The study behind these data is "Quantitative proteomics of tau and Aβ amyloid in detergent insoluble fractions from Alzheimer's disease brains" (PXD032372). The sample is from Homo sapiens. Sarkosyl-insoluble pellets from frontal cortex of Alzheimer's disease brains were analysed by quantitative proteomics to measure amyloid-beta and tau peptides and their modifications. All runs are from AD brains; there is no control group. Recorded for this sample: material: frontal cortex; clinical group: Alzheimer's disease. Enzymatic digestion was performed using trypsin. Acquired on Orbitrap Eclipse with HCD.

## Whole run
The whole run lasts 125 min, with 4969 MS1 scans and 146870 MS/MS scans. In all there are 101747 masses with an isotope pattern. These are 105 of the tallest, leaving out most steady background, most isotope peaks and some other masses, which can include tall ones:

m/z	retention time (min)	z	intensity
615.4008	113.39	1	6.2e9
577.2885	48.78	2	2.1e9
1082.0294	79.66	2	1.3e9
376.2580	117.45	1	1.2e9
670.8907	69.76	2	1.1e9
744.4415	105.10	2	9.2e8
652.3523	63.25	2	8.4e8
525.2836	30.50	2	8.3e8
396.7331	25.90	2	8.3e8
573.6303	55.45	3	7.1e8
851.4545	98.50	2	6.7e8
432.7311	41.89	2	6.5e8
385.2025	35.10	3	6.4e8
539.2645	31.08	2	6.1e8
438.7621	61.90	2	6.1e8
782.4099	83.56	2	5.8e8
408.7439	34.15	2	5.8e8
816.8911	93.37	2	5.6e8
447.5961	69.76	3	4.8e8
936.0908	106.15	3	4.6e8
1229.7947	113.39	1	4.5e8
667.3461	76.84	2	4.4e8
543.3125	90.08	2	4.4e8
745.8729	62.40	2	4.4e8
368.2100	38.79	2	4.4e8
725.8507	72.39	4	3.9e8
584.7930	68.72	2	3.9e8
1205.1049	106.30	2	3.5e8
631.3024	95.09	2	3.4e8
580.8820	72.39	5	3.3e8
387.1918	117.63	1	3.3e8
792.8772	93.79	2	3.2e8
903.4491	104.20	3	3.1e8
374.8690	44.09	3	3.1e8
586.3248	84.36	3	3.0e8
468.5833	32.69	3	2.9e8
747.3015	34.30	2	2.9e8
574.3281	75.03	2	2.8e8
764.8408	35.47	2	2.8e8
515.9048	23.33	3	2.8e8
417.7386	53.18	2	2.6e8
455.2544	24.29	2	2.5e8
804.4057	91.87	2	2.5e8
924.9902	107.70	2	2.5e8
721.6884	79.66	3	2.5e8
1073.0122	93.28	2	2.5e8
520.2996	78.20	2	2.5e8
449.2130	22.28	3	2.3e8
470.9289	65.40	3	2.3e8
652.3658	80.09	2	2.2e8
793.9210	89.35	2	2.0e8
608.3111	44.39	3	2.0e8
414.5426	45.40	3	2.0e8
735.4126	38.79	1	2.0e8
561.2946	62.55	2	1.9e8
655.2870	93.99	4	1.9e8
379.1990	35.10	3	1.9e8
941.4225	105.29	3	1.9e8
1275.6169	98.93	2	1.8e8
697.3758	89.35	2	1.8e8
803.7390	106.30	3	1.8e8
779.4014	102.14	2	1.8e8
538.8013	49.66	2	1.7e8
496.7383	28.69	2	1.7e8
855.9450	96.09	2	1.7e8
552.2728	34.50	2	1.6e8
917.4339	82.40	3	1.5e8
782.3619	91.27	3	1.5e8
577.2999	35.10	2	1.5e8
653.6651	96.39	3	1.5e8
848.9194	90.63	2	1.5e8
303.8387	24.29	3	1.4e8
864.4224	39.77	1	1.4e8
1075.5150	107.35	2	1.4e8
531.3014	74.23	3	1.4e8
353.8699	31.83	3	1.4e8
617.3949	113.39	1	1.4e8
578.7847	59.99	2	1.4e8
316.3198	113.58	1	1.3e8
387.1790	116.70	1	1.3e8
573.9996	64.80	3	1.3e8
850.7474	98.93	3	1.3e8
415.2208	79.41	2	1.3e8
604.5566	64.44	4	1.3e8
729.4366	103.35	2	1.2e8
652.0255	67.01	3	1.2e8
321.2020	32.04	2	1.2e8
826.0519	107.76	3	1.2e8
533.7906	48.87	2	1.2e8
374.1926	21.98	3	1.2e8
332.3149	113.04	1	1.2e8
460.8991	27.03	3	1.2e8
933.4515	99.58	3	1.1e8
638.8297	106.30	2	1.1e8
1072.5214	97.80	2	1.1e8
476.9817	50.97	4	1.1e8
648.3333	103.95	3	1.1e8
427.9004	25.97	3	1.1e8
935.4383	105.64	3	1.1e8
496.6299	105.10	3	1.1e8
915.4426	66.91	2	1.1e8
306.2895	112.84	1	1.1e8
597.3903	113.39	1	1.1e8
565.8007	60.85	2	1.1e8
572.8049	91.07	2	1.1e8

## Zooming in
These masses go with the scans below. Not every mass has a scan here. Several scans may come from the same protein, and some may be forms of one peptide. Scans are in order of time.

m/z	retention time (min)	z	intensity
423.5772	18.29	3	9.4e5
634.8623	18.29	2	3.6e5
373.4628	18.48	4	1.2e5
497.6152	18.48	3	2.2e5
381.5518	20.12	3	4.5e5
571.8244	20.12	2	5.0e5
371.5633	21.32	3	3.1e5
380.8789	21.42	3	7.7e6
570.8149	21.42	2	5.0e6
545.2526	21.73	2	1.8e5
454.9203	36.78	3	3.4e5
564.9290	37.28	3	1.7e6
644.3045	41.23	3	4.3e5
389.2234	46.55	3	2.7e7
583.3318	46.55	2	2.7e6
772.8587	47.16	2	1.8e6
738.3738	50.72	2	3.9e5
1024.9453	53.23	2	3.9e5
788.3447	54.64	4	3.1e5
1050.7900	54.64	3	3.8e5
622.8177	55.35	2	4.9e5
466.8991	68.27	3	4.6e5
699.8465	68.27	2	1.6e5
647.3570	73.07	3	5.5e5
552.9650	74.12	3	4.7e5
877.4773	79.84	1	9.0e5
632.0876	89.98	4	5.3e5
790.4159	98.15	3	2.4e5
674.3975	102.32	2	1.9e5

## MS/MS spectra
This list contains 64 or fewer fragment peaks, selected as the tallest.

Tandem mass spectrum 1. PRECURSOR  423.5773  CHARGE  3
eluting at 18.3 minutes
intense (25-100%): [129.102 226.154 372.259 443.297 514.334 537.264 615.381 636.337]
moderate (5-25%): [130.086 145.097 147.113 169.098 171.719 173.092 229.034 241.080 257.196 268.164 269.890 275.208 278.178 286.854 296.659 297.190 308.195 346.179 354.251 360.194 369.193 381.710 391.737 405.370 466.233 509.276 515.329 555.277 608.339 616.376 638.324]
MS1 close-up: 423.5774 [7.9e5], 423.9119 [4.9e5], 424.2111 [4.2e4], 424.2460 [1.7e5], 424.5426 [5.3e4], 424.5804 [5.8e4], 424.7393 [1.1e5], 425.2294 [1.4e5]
Ions assigned: 147.113 = y1 +K, 275.208 = y2 +K, 372.259 = y3 +P, 443.297 = y4 +A, 514.334 = y5 +A, 615.381 = y6 +T, 308.195 = y6++, 555.277 = b5, 129.102 = y1-H2O, 130.086 = y1-NH3, 257.196 = y2-H2O, 354.251 = y3-H2O, 241.080 = b2-H2O, 466.233 = b4-H2O, 537.264 = b5-H2O, 636.337 = b6-H2O, 369.193 = b7-H2O++, 145.097 = internal-TA-CO, 169.098 = internal-PA, 173.092 = internal-TA, 226.154 = internal-KP, 268.164 = internal-PAV, 297.190 = internal-KPA
Call: EEKPAVTAAPKK 99%
Protein: Alpha-crystallin B chain (CRYAB, P02511)

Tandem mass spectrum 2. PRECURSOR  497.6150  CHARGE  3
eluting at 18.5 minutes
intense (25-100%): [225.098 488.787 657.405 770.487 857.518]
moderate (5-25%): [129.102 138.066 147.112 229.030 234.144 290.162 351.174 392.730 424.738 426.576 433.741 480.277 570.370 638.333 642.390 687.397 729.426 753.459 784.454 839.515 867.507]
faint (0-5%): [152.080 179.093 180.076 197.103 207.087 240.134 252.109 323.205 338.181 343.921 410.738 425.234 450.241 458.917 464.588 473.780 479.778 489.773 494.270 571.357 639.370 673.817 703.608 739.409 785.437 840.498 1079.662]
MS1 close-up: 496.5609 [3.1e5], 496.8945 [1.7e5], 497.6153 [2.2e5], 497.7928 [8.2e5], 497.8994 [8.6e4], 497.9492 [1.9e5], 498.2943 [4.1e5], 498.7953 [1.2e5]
Ions assigned: 147.112 = y1 +K, 234.144 = y2 +S, 687.397 = y6, 784.454 = y7 +P, 392.730 = y7++, 639.370 = y11++, 426.576 = y11+++, 464.588 = y12+++ +N, 351.174 = b3 +VNH, 450.241 = b4 +V, 129.102 = y1-H2O
Call: VNHVEKPPKVESK 90%
Protein: Microtubule-associated protein 1B (MAP1B, P46821)
Looks chimeric with: HSLSGRPLK, charge 2, m/z 497.79; its peaks: 225.098 = b2, 338.181 = b3, 570.370 = y5, 638.333 = b6, 657.405 = y6, 770.487 = y7, 857.518 = y8

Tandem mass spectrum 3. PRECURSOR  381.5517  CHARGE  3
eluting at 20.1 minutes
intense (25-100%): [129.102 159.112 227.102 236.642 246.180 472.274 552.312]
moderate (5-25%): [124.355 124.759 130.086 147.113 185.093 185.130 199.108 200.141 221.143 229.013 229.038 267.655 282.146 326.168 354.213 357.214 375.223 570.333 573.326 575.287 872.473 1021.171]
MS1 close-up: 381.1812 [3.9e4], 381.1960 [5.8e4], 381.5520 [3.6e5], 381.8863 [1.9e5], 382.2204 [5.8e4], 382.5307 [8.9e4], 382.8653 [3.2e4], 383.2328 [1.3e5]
Ions assigned: 147.113 = y1 +K, 246.180 = y2 +V, 375.223 = y3 +E, 472.274 = y4 +P, 236.642 = y4++, 573.326 = y5 +T, 872.473 = y8 +PTT, 570.333 = b6, 129.102 = y1-H2O, 130.086 = y1-NH3, 357.214 = y3-H2O, 552.312 = b6-H2O, 199.108 = internal-PT, 200.141 = internal-AK, 227.102 = internal-PE
Call: AAKPTTTPEVK 99%
Protein: Microtubule-associated protein 1B (MAP1B, P46821)

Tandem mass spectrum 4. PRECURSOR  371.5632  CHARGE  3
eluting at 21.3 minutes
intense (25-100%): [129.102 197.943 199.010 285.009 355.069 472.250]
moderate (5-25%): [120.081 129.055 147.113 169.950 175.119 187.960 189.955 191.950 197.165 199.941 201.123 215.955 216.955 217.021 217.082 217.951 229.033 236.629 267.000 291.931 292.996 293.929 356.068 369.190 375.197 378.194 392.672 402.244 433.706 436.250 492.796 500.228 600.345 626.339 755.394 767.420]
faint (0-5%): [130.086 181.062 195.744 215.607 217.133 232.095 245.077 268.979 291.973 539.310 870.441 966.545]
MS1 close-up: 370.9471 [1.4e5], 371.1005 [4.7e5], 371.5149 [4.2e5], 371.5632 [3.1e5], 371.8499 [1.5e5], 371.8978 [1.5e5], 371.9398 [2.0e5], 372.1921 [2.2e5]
Ions assigned: 175.119 = y1 +R, 375.197 = y3 +AE, 472.250 = y4 +P, 236.629 = y4++, 600.345 = y5 +K, 436.250 = y8++ +ASL, 492.796 = y9++ +L
Call: KLASLKPAER 90%
Protein: Vacuolar protein sorting-associated protein 18 homolog (VPS18, Q9P253)

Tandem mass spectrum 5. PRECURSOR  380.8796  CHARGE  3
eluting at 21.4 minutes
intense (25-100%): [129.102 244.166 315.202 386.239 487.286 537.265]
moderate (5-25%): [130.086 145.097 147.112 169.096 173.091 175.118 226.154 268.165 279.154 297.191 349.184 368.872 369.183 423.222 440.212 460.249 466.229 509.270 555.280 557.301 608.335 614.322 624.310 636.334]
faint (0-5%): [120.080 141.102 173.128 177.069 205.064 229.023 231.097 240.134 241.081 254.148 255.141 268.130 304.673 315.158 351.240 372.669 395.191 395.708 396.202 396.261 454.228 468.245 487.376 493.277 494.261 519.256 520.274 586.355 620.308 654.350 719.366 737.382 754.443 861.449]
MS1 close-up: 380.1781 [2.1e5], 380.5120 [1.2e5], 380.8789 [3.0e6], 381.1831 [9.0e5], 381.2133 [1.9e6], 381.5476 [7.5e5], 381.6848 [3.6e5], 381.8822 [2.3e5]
Compared with scan 1, this peptide measures about 128.09 Da lighter. Shared peaks include scan 1's b5 and y1. Shifted by that mass: scan 1's y3 to 244.166 (y2 here), y4 to 315.202 (y3 here), y5 to 386.239 (y4 here), y6 to 487.286 (y5 here).
Ions assigned: 147.112 = y1 +K, 244.166 = y2 +P, 315.202 = y3 +A, 386.239 = y4 +A, 487.286 = y5 +T, 586.355 = y6 +V, 754.443 = y8 +PA, 555.280 = b5, 654.350 = b6 +V, 129.102 = y1-H2O, 130.086 = y1-NH3, 226.154 = y2-H2O, 297.191 = y3-H2O, 241.081 = b2-H2O, 466.229 = b4-H2O, 537.265 = b5-H2O, 636.334 = b6-H2O, 737.382 = b7-H2O, 231.097 = a2, 141.102 = internal-PA-CO, 145.097 = internal-TA-CO, 169.096 = internal-PA, 173.091 = internal-TA, 240.134 = internal-AAP, 268.165 = internal-PAV, 396.261 = internal-KPAV
Call: EEKPAVTAAPK 99%
Protein: Alpha-crystallin B chain (CRYAB, P02511)

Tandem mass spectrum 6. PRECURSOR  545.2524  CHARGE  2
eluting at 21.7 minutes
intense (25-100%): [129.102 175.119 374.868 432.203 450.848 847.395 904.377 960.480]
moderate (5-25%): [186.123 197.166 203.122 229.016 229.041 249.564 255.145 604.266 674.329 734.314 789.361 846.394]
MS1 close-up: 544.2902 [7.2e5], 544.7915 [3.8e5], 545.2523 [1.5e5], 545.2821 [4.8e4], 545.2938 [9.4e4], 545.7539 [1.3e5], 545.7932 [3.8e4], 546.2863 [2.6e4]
Ions assigned: 175.119 = y1 +R, 432.203 = y3 +PC(+57.02), 674.329 = y5 +EI, 789.361 = y6 +D, 904.377 = y7 +D, 186.123 = b2 +GK
Call: GKDDEIPC(+57.02)R 99%
Protein: Disks large-associated protein 1 (DLGAP1, O14490)

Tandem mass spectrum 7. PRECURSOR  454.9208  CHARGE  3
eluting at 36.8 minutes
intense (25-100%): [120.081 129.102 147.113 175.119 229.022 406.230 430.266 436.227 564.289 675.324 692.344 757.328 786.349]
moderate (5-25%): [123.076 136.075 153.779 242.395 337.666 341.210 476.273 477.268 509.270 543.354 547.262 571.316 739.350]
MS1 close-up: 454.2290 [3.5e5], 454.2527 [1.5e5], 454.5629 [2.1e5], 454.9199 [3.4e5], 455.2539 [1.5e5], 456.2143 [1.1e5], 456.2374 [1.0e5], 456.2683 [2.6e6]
Ions assigned: 175.119 = y1 +R, 436.227 = y3 +FN, 564.289 = y4 +Q, 692.344 = y5 +Q, 430.266 = b4, 543.354 = b5 +L, 547.262 = y4-NH3, 675.324 = y5-NH3, 120.081 = imm F
Call: KSTILQQQFNR 99%
Protein: Talin-2 (TLN2, Q9Y4G6)

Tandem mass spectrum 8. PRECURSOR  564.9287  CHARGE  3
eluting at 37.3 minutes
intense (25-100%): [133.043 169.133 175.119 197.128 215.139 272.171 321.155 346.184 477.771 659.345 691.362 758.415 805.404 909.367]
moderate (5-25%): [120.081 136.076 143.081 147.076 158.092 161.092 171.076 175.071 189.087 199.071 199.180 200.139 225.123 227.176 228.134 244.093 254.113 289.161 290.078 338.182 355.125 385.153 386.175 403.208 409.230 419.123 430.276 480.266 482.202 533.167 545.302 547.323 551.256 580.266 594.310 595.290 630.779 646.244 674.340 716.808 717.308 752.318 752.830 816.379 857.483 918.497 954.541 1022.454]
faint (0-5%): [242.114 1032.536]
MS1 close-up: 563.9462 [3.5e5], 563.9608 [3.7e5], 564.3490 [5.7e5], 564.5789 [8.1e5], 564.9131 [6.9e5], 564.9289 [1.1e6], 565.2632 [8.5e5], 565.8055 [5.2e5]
Ions assigned: 175.119 = y1 +R, 272.171 = y2 +P, 409.230 = y3 +H, 480.266 = y4 +A, 594.310 = y5 +N, 691.362 = y6 +P, 346.184 = y6++, 805.404 = y7 +N, 403.208 = y7++, 918.497 = y8 +L, 1032.536 = y9 +N, 158.092 = y1-NH3, 674.340 = y6-NH3, 717.308 = y12-NH3++, 225.123 = b2-H2O, 385.153 = b3-H2O, 215.139 = a2, 419.123 = internal-C(+57.02)EE, 533.167 = internal-C(+57.02)EEN, 133.043 = imm C(cam)
Call: ELC(+57.02)EENLNPNAHPR 99%
Protein: Disks large-associated protein 1 (DLGAP1, O14490)

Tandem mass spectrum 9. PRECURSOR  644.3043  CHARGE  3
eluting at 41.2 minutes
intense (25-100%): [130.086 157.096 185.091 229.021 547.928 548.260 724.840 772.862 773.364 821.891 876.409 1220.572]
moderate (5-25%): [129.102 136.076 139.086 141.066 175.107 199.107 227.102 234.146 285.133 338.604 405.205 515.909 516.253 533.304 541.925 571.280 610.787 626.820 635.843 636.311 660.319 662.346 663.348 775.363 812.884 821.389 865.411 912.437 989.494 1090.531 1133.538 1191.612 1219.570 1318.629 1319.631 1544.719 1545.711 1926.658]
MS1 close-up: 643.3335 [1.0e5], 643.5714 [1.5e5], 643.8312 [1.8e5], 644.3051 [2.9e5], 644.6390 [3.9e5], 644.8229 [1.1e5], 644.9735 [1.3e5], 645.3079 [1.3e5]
Ions assigned: 405.205 = y3 +TER, 533.304 = y4 +K, 662.346 = y5 +E, 912.437 = y7 +SY, 1318.629 = y11, 1544.719 = y13 +PE, 772.862 = y13++, 821.389 = y14++ +P, 547.928 = y14+++, 812.884 = y14-NH3++, 185.091 = b2-H2O, 175.107 = a2, 136.076 = imm Y, 1319.631 = y11 isotope
Call: TTSPPEVSGYSYEKTER 99%
Protein: Microtubule-associated protein 1B (MAP1B, P46821)

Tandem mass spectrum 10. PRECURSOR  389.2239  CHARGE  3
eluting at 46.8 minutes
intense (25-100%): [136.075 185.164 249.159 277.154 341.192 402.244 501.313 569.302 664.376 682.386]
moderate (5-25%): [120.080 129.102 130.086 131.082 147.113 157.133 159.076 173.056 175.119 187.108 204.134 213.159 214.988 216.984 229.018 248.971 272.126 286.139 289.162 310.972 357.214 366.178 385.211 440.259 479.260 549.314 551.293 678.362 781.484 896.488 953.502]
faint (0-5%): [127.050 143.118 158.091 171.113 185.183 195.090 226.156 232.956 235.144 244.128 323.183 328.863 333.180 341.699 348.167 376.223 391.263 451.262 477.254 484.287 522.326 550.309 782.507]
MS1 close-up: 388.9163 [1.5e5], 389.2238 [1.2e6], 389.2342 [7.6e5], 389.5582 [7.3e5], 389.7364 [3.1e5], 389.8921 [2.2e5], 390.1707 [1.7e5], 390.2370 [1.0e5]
Ions assigned: 147.113 = y1 +K, 204.134 = y2 +G, 341.192 = y3 +H, 440.259 = y4 +V, 569.302 = y5 +E, 682.386 = y6 +I, 341.699 = y6++, 896.488 = y8 +DV, 953.502 = y9 +G, 477.254 = y9++, 213.159 = b2 +VL, 385.211 = b4 +GD, 129.102 = y1-H2O, 130.086 = y1-NH3, 187.108 = y2-NH3, 323.183 = y3-H2O, 551.293 = y5-H2O, 664.376 = y6-H2O, 333.180 = y6-NH3++, 185.164 = a2, 357.214 = a4, 272.126 = internal-GDV, 286.139 = internal-LGD, 348.167 = internal-EVH-H2O, 366.178 = internal-EVH, 479.260 = internal-IEVH
Call: VLGDVIEVHGK 99%
Protein: Alpha-crystallin B chain (CRYAB, P02511)
Looks chimeric with: IYVLGGR, charge 2, m/z 389.23; its peaks: 175.119 = y1, 277.154 = b2, 289.162 = y3, 376.223 = b3, 402.244 = y4, 501.313 = y5

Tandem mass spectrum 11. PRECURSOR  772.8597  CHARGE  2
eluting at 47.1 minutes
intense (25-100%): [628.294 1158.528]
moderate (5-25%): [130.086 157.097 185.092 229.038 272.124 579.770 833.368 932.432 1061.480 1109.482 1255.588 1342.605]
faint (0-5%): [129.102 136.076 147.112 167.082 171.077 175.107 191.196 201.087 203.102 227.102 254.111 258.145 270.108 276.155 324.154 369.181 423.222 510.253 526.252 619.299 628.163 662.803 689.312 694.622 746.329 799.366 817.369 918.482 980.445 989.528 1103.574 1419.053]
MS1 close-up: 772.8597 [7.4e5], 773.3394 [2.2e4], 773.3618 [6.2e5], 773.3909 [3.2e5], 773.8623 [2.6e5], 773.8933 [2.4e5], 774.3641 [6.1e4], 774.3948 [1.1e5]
Against scan 9, this peptide measures about 386.19 Da lighter. Shifted by that mass: scan 9's y4 to 147.112 (y1 here), y5 to 276.155 (y2 here), y7 to 526.252 (y4 here), y11 to 932.432 (y8 here), y13 to 1158.528 (y10 here).
Ions assigned: 147.112 = y1 +K, 276.155 = y2 +E, 526.252 = y4 +SY, 689.312 = y5 +Y, 746.329 = y6 +G, 833.368 = y7 +S, 932.432 = y8 +V, 1061.480 = y9 +E, 1158.528 = y10 +P, 579.770 = y10++, 1255.588 = y11 +P, 628.294 = y11++, 1342.605 = y12 +S, 203.102 = b2 +TT, 129.102 = y1-H2O, 130.086 = y1-NH3, 258.145 = y2-H2O, 619.299 = y11-H2O++, 662.803 = y12-H2O++, 185.092 = b2-H2O, 272.124 = b3-H2O, 369.181 = b4-H2O, 175.107 = a2, 227.102 = internal-PE, 324.154 = internal-PPE, 423.222 = internal-PPEV, 510.253 = internal-PPEVS, 136.076 = imm Y
Call: TTSPPEVSGYSYEK 99%
Protein: Microtubule-associated protein 1B (MAP1B, P46821)

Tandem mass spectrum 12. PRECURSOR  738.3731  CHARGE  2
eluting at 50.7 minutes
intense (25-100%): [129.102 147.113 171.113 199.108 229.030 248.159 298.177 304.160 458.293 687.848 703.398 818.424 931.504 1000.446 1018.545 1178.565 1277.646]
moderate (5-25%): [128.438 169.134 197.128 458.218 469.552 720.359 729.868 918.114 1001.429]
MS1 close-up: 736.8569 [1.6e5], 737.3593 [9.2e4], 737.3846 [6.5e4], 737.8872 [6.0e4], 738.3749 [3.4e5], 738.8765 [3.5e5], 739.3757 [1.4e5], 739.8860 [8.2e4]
Ions assigned: 147.113 = y1 +K, 248.159 = y2 +T, 458.293 = y4 +PI, 703.398 = y7 +GST, 818.424 = y8 +D, 931.504 = y9 +I, 1018.545 = y10 +S, 1178.565 = y11 +C(+57.02), 1277.646 = y12 +V, 687.848 = y13++ +P, 199.108 = b2 +TP, 298.177 = b3 +V, 129.102 = y1-H2O, 1000.446 = b10-H2O, 171.113 = a2, 729.868 = prec-NH3++, 169.134 = internal-PV-CO, 197.128 = internal-PV
Call: TPVC(+57.02)SIDGSTPITK 99%
Protein: Reticulon-3 (RTN3, O95197)

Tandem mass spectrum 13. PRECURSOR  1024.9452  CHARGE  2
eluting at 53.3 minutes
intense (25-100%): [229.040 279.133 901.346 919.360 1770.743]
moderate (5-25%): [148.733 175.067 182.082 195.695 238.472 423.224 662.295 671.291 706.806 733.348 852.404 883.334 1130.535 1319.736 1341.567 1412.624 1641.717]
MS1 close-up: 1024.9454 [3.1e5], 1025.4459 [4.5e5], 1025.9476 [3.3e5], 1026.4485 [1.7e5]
Ions assigned: 182.082 = y1 +Y, 279.133 = y2 +P, 1130.535 = y11, 919.360 = b9, 1341.567 = b13, 671.291 = b13++, 1412.624 = b14 +A, 706.806 = b14++, 1641.717 = b17 +ASA, 1770.743 = b18 +E, 901.346 = b9-H2O, 662.295 = b13-H2O++, 423.224 = internal-PPID
Call: TATC(+57.02)HSSSSPPIDAASAEPY 90%
Protein: Microtubule-associated protein 1B (MAP1B, P46821)

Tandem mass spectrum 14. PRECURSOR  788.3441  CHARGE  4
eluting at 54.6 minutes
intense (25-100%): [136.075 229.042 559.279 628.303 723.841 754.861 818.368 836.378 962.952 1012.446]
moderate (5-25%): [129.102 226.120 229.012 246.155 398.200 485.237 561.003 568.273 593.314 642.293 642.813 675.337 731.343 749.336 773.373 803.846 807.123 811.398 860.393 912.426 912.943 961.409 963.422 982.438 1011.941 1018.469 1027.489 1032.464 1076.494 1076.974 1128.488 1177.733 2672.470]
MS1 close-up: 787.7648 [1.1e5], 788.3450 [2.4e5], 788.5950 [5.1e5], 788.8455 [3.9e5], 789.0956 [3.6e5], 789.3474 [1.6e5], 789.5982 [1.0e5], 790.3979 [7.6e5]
Ions assigned: 246.155 = y2 +AR, 559.279 = y5 +PSE, 642.293 = y11++, 723.841 = y12++ +Y, 803.846 = y13++ +C(+57.02), 860.393 = y14++ +L, 961.409 = y16++ +SD, 1011.941 = y17++ +T, 398.200 = b4, 485.237 = b5 +S, 749.336 = b7 +TY, 836.378 = b8 +S, 1128.488 = b10 +YE, 628.303 = y6-H3PO4, 593.314 = y11-H3PO4++, 754.861 = y13-H3PO4++, 811.398 = y14-H3PO4++, 912.426 = y16-H3PO4++, 962.952 = y17-H3PO4++, 1027.489 = y18-H3PO4++, 568.273 = b6-H2O, 731.343 = b7-H2O, 818.368 = b8-H2O, 136.075 = imm Y, 1012.446 = y17++ isotope
Call: TPQASTYSYETSDLC(+57.02)YTAEKKS(+79.97)PSEAR 95%
Protein: Microtubule-associated protein 1B (MAP1B, P46821)

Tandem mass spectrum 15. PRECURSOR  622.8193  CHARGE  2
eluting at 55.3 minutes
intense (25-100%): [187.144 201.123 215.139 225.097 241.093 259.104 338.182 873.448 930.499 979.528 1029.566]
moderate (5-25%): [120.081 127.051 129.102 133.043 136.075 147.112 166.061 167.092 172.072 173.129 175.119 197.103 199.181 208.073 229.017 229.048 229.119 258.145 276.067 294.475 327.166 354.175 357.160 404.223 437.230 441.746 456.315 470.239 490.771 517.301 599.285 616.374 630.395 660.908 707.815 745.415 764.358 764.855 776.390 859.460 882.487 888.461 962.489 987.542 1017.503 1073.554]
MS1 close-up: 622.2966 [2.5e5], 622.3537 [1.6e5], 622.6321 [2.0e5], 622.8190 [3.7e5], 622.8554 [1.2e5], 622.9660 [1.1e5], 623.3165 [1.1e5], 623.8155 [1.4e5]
Ions assigned: 147.112 = y1 +K, 517.301 = y4 +LEQ, 616.374 = y5 +V, 776.390 = y6 +C(+57.02), 873.448 = y7 +P, 437.230 = y7++, 1073.554 = y9 +SL, 172.072 = b2 +GN, 259.104 = b3 +S, 129.102 = y1-H2O, 258.145 = y2-NH3, 241.093 = b3-H2O, 354.175 = b4-H2O, 357.160 = internal-PC(+57.02)V, 470.239 = internal-LPC(+57.02)V, 599.285 = internal-PC(+57.02)VLE, 133.043 = imm C(cam)
Call: GNSLPC(+57.02)VLEQK 99%
Protein: Dematin (DMTN, Q08495)
Looks chimeric with: SHLLDC(+57.02)C(+57.02)PHDILAGTR, charge 3, m/z 622.30; its peaks: 175.119 = y1, 225.097 = b2, 338.182 = b3, 404.223 = y4, 630.395 = y6, 979.528 = y9

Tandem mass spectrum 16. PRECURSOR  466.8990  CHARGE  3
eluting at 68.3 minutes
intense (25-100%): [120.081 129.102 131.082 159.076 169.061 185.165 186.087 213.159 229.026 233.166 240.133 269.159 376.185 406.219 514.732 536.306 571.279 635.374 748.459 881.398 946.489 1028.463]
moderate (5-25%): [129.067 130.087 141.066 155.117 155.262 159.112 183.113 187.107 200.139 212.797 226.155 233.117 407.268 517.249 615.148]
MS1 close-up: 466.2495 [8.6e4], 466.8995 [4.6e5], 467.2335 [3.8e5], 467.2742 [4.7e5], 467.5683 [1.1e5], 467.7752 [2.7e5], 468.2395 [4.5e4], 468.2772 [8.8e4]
Ions assigned: 269.159 = y2 +HL, 406.219 = y3 +H, 881.398 = y7, 1028.463 = y8 +F, 514.732 = y8++, 571.279 = y9++ +L, 159.076 = b2 +AS, 517.249 = y4-NH3, 141.066 = b2-H2O, 240.133 = b3-H2O, 131.082 = a2, 376.185 = internal-LFD, 120.081 = imm F
Call: ASVLFDTMQHHL 99%
Protein: Microtubule-associated protein 1B (MAP1B, P46821)

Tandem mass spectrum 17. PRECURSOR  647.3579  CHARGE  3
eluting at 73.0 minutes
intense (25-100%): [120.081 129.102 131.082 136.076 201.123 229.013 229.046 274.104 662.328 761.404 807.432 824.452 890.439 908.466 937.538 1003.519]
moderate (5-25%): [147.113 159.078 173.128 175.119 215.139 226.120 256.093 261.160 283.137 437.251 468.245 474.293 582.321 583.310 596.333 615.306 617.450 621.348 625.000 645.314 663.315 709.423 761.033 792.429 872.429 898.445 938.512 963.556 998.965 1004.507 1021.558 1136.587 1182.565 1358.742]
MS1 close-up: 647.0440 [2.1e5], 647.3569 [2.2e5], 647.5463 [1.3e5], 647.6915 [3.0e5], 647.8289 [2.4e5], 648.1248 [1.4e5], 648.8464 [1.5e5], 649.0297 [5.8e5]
Ions assigned: 147.113 = y1 +K, 761.404 = y6, 890.439 = y7 +E, 1358.742 = y11, 792.429 = y13++ +PQ, 582.321 = b5, 824.452 = b7 +LE, 937.538 = b8 +L, 129.102 = y1-H2O, 872.429 = y7-H2O, 201.123 = a2, 468.245 = internal-PQLE
Call: DIKPQLELIEDEEKLK 90%
Protein: Microtubule-associated protein 1B (MAP1B, P46821)
Looks chimeric with: ASDLTDAFVEVK, charge 2, m/z 647.83; its peaks: 159.078 = b2, 274.104 = b3, 474.293 = y4, 908.466 = y8, 1021.558 = y9, 1136.587 = y10

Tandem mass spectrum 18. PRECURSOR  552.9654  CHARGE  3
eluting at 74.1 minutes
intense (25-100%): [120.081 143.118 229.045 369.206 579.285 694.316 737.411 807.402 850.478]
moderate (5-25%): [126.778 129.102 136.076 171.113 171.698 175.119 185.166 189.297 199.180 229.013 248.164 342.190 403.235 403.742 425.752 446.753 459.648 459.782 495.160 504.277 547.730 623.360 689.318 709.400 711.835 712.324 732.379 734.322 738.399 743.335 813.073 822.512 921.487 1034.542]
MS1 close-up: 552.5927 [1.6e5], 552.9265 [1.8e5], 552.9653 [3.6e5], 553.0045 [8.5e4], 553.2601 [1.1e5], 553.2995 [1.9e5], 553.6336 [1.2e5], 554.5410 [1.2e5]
Ions assigned: 175.119 = y1 +R, 579.285 = y4 +QFE, 694.316 = y5 +D, 807.402 = y6 +L, 1034.542 = y8 +NL, 342.190 = b3 +ANR, 623.360 = b6 +IPA, 737.411 = b7 +N, 369.206 = b7++, 850.478 = b8 +L, 425.752 = b8++, 120.081 = imm F
Call: ANRIPANLLDQFER 99%
Protein: Disks large-associated protein 1 (DLGAP1, O14490)

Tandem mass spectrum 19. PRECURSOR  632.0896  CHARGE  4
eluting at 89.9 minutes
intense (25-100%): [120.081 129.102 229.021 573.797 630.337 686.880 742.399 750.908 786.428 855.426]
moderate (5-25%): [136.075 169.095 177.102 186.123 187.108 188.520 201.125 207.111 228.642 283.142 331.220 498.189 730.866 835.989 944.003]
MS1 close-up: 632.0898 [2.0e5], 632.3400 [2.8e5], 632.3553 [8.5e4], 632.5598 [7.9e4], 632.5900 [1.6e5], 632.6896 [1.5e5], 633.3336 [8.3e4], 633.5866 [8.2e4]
Ions assigned: 331.220 = y2 +RR, 573.797 = y9++, 630.337 = y10++ +I, 686.880 = y11++ +L, 750.908 = y12++ +Q, 786.428 = y13++ +A, 944.003 = y16++ +SEV, 855.426 = b8, 742.399 = y12-NH3++, 169.095 = b3-H2O++, 187.108 = internal-VS, 201.125 = internal-IS, 283.142 = internal-PGQ
Call: EKPGQVSEVAQLISQTLEQERR 90%
Protein: Neurabin-1 (PPP1R9A, Q9ULJ8)

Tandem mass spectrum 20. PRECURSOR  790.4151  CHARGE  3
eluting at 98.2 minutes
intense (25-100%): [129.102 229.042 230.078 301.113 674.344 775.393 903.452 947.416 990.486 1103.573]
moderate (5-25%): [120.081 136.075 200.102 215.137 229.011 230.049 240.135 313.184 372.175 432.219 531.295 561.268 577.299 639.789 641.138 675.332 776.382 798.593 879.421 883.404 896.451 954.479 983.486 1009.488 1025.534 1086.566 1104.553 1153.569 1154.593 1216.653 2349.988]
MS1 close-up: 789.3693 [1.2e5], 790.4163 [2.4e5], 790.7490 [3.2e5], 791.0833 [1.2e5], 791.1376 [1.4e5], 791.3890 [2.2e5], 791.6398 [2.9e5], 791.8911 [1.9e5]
Ions assigned: 432.219 = y3 +QER, 561.268 = y4 +E, 674.344 = y5 +L, 775.393 = y6 +T, 903.452 = y7 +Q, 990.486 = y8 +S, 1103.573 = y9 +I, 1216.653 = y10 +L, 954.479 = b9, 1025.534 = b10 +A, 1153.569 = b11 +Q, 577.299 = b11++, 240.135 = b2-H2O, 200.102 = internal-AQ, 215.137 = internal-TL, 313.184 = internal-AQL
Call: EKPGQVSEVAQLISQTLEQER 99%
Protein: Neurabin-1 (PPP1R9A, Q9ULJ8)

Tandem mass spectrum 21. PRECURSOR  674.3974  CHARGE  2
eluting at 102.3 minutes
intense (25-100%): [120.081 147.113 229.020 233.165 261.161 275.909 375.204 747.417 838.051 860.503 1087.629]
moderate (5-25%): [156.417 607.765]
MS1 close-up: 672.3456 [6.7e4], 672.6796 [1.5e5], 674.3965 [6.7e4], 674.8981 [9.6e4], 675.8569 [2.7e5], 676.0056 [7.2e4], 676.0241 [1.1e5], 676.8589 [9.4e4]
Ions assigned: 147.113 = y1 +K, 747.417 = y7, 860.503 = y8 +L, 1087.629 = y10 +NL, 261.161 = b2 +FL, 375.204 = b3 +N, 233.165 = a2, 120.081 = imm F
Call: FLNLLGDTITLK 90%
Protein: GTPase-activating Rap/Ran-GAP domain-like protein 3 (GARNL3, Q5VVW2)

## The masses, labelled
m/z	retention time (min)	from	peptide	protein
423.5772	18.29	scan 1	EEKPAVTAAPKK	CRYAB
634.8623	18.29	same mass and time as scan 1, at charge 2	EEKPAVTAAPKK	CRYAB
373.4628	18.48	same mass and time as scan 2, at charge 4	VNHVEKPPKVESK	MAP1B
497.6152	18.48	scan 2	VNHVEKPPKVESK	MAP1B
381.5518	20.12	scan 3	AAKPTTTPEVK	MAP1B
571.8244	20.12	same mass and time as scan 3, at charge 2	AAKPTTTPEVK	MAP1B
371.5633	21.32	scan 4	KLASLKPAER	VPS18
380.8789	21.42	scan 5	EEKPAVTAAPK	CRYAB
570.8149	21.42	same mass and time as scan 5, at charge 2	EEKPAVTAAPK	CRYAB
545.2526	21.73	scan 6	GKDDEIPC(+57.02)R	DLGAP1
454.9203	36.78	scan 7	KSTILQQQFNR	TLN2
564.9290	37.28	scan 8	ELC(+57.02)EENLNPNAHPR	DLGAP1
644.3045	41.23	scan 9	TTSPPEVSGYSYEKTER	MAP1B
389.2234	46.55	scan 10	VLGDVIEVHGK	CRYAB
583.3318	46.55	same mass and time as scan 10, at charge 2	VLGDVIEVHGK	CRYAB
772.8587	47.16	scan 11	TTSPPEVSGYSYEK	MAP1B
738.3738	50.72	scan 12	TPVC(+57.02)SIDGSTPITK	RTN3
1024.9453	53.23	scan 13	TATC(+57.02)HSSSSPPIDAASAEPY	MAP1B
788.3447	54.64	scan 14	TPQASTYSYETSDLC(+57.02)YTAEKKS(+79.97)PSEAR	MAP1B
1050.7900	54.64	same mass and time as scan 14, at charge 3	TPQASTYSYETSDLC(+57.02)YTAEKKS(+79.97)PSEAR	MAP1B
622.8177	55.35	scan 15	GNSLPC(+57.02)VLEQK	DMTN
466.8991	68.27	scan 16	ASVLFDTMQHHL	MAP1B
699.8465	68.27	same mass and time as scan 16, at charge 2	ASVLFDTMQHHL	MAP1B
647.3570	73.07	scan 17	DIKPQLELIEDEEKLK	MAP1B
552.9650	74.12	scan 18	ANRIPANLLDQFER	DLGAP1
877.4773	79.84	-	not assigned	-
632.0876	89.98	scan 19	EKPGQVSEVAQLISQTLEQERR	PPP1R9A
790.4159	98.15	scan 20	EKPGQVSEVAQLISQTLEQER	PPP1R9A
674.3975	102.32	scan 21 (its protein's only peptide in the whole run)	FLNLLGDTITLK	GARNL3 (rests on one peptide)

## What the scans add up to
- Scans 1, 5 and 10: 3 peptides of Alpha-crystallin B chain (CRYAB, P02511). These scans cover residues 93-103 and 164-175 of its 175 residues.
- Scans 2, 3, 9, 11, 13, 14, 16 and 17: 8 peptides of Microtubule-associated protein 1B (MAP1B, P46821). These scans cover residues 571-583, 853-868, 1811-1830, 1834-1845, 1963-1979, 2051-2077 and 2299-2309 of its 2468 residues.
- Scans 6, 8 and 18: 3 peptides of Disks large-associated protein 1 (DLGAP1, O14490). These scans cover residues 96-109, 332-340 and 851-864 of its 977 residues.
- Scans 19 and 20: 2 peptides of Neurabin-1 (PPP1R9A, Q9ULJ8). These scans cover residues 591-612 of its 1098 residues.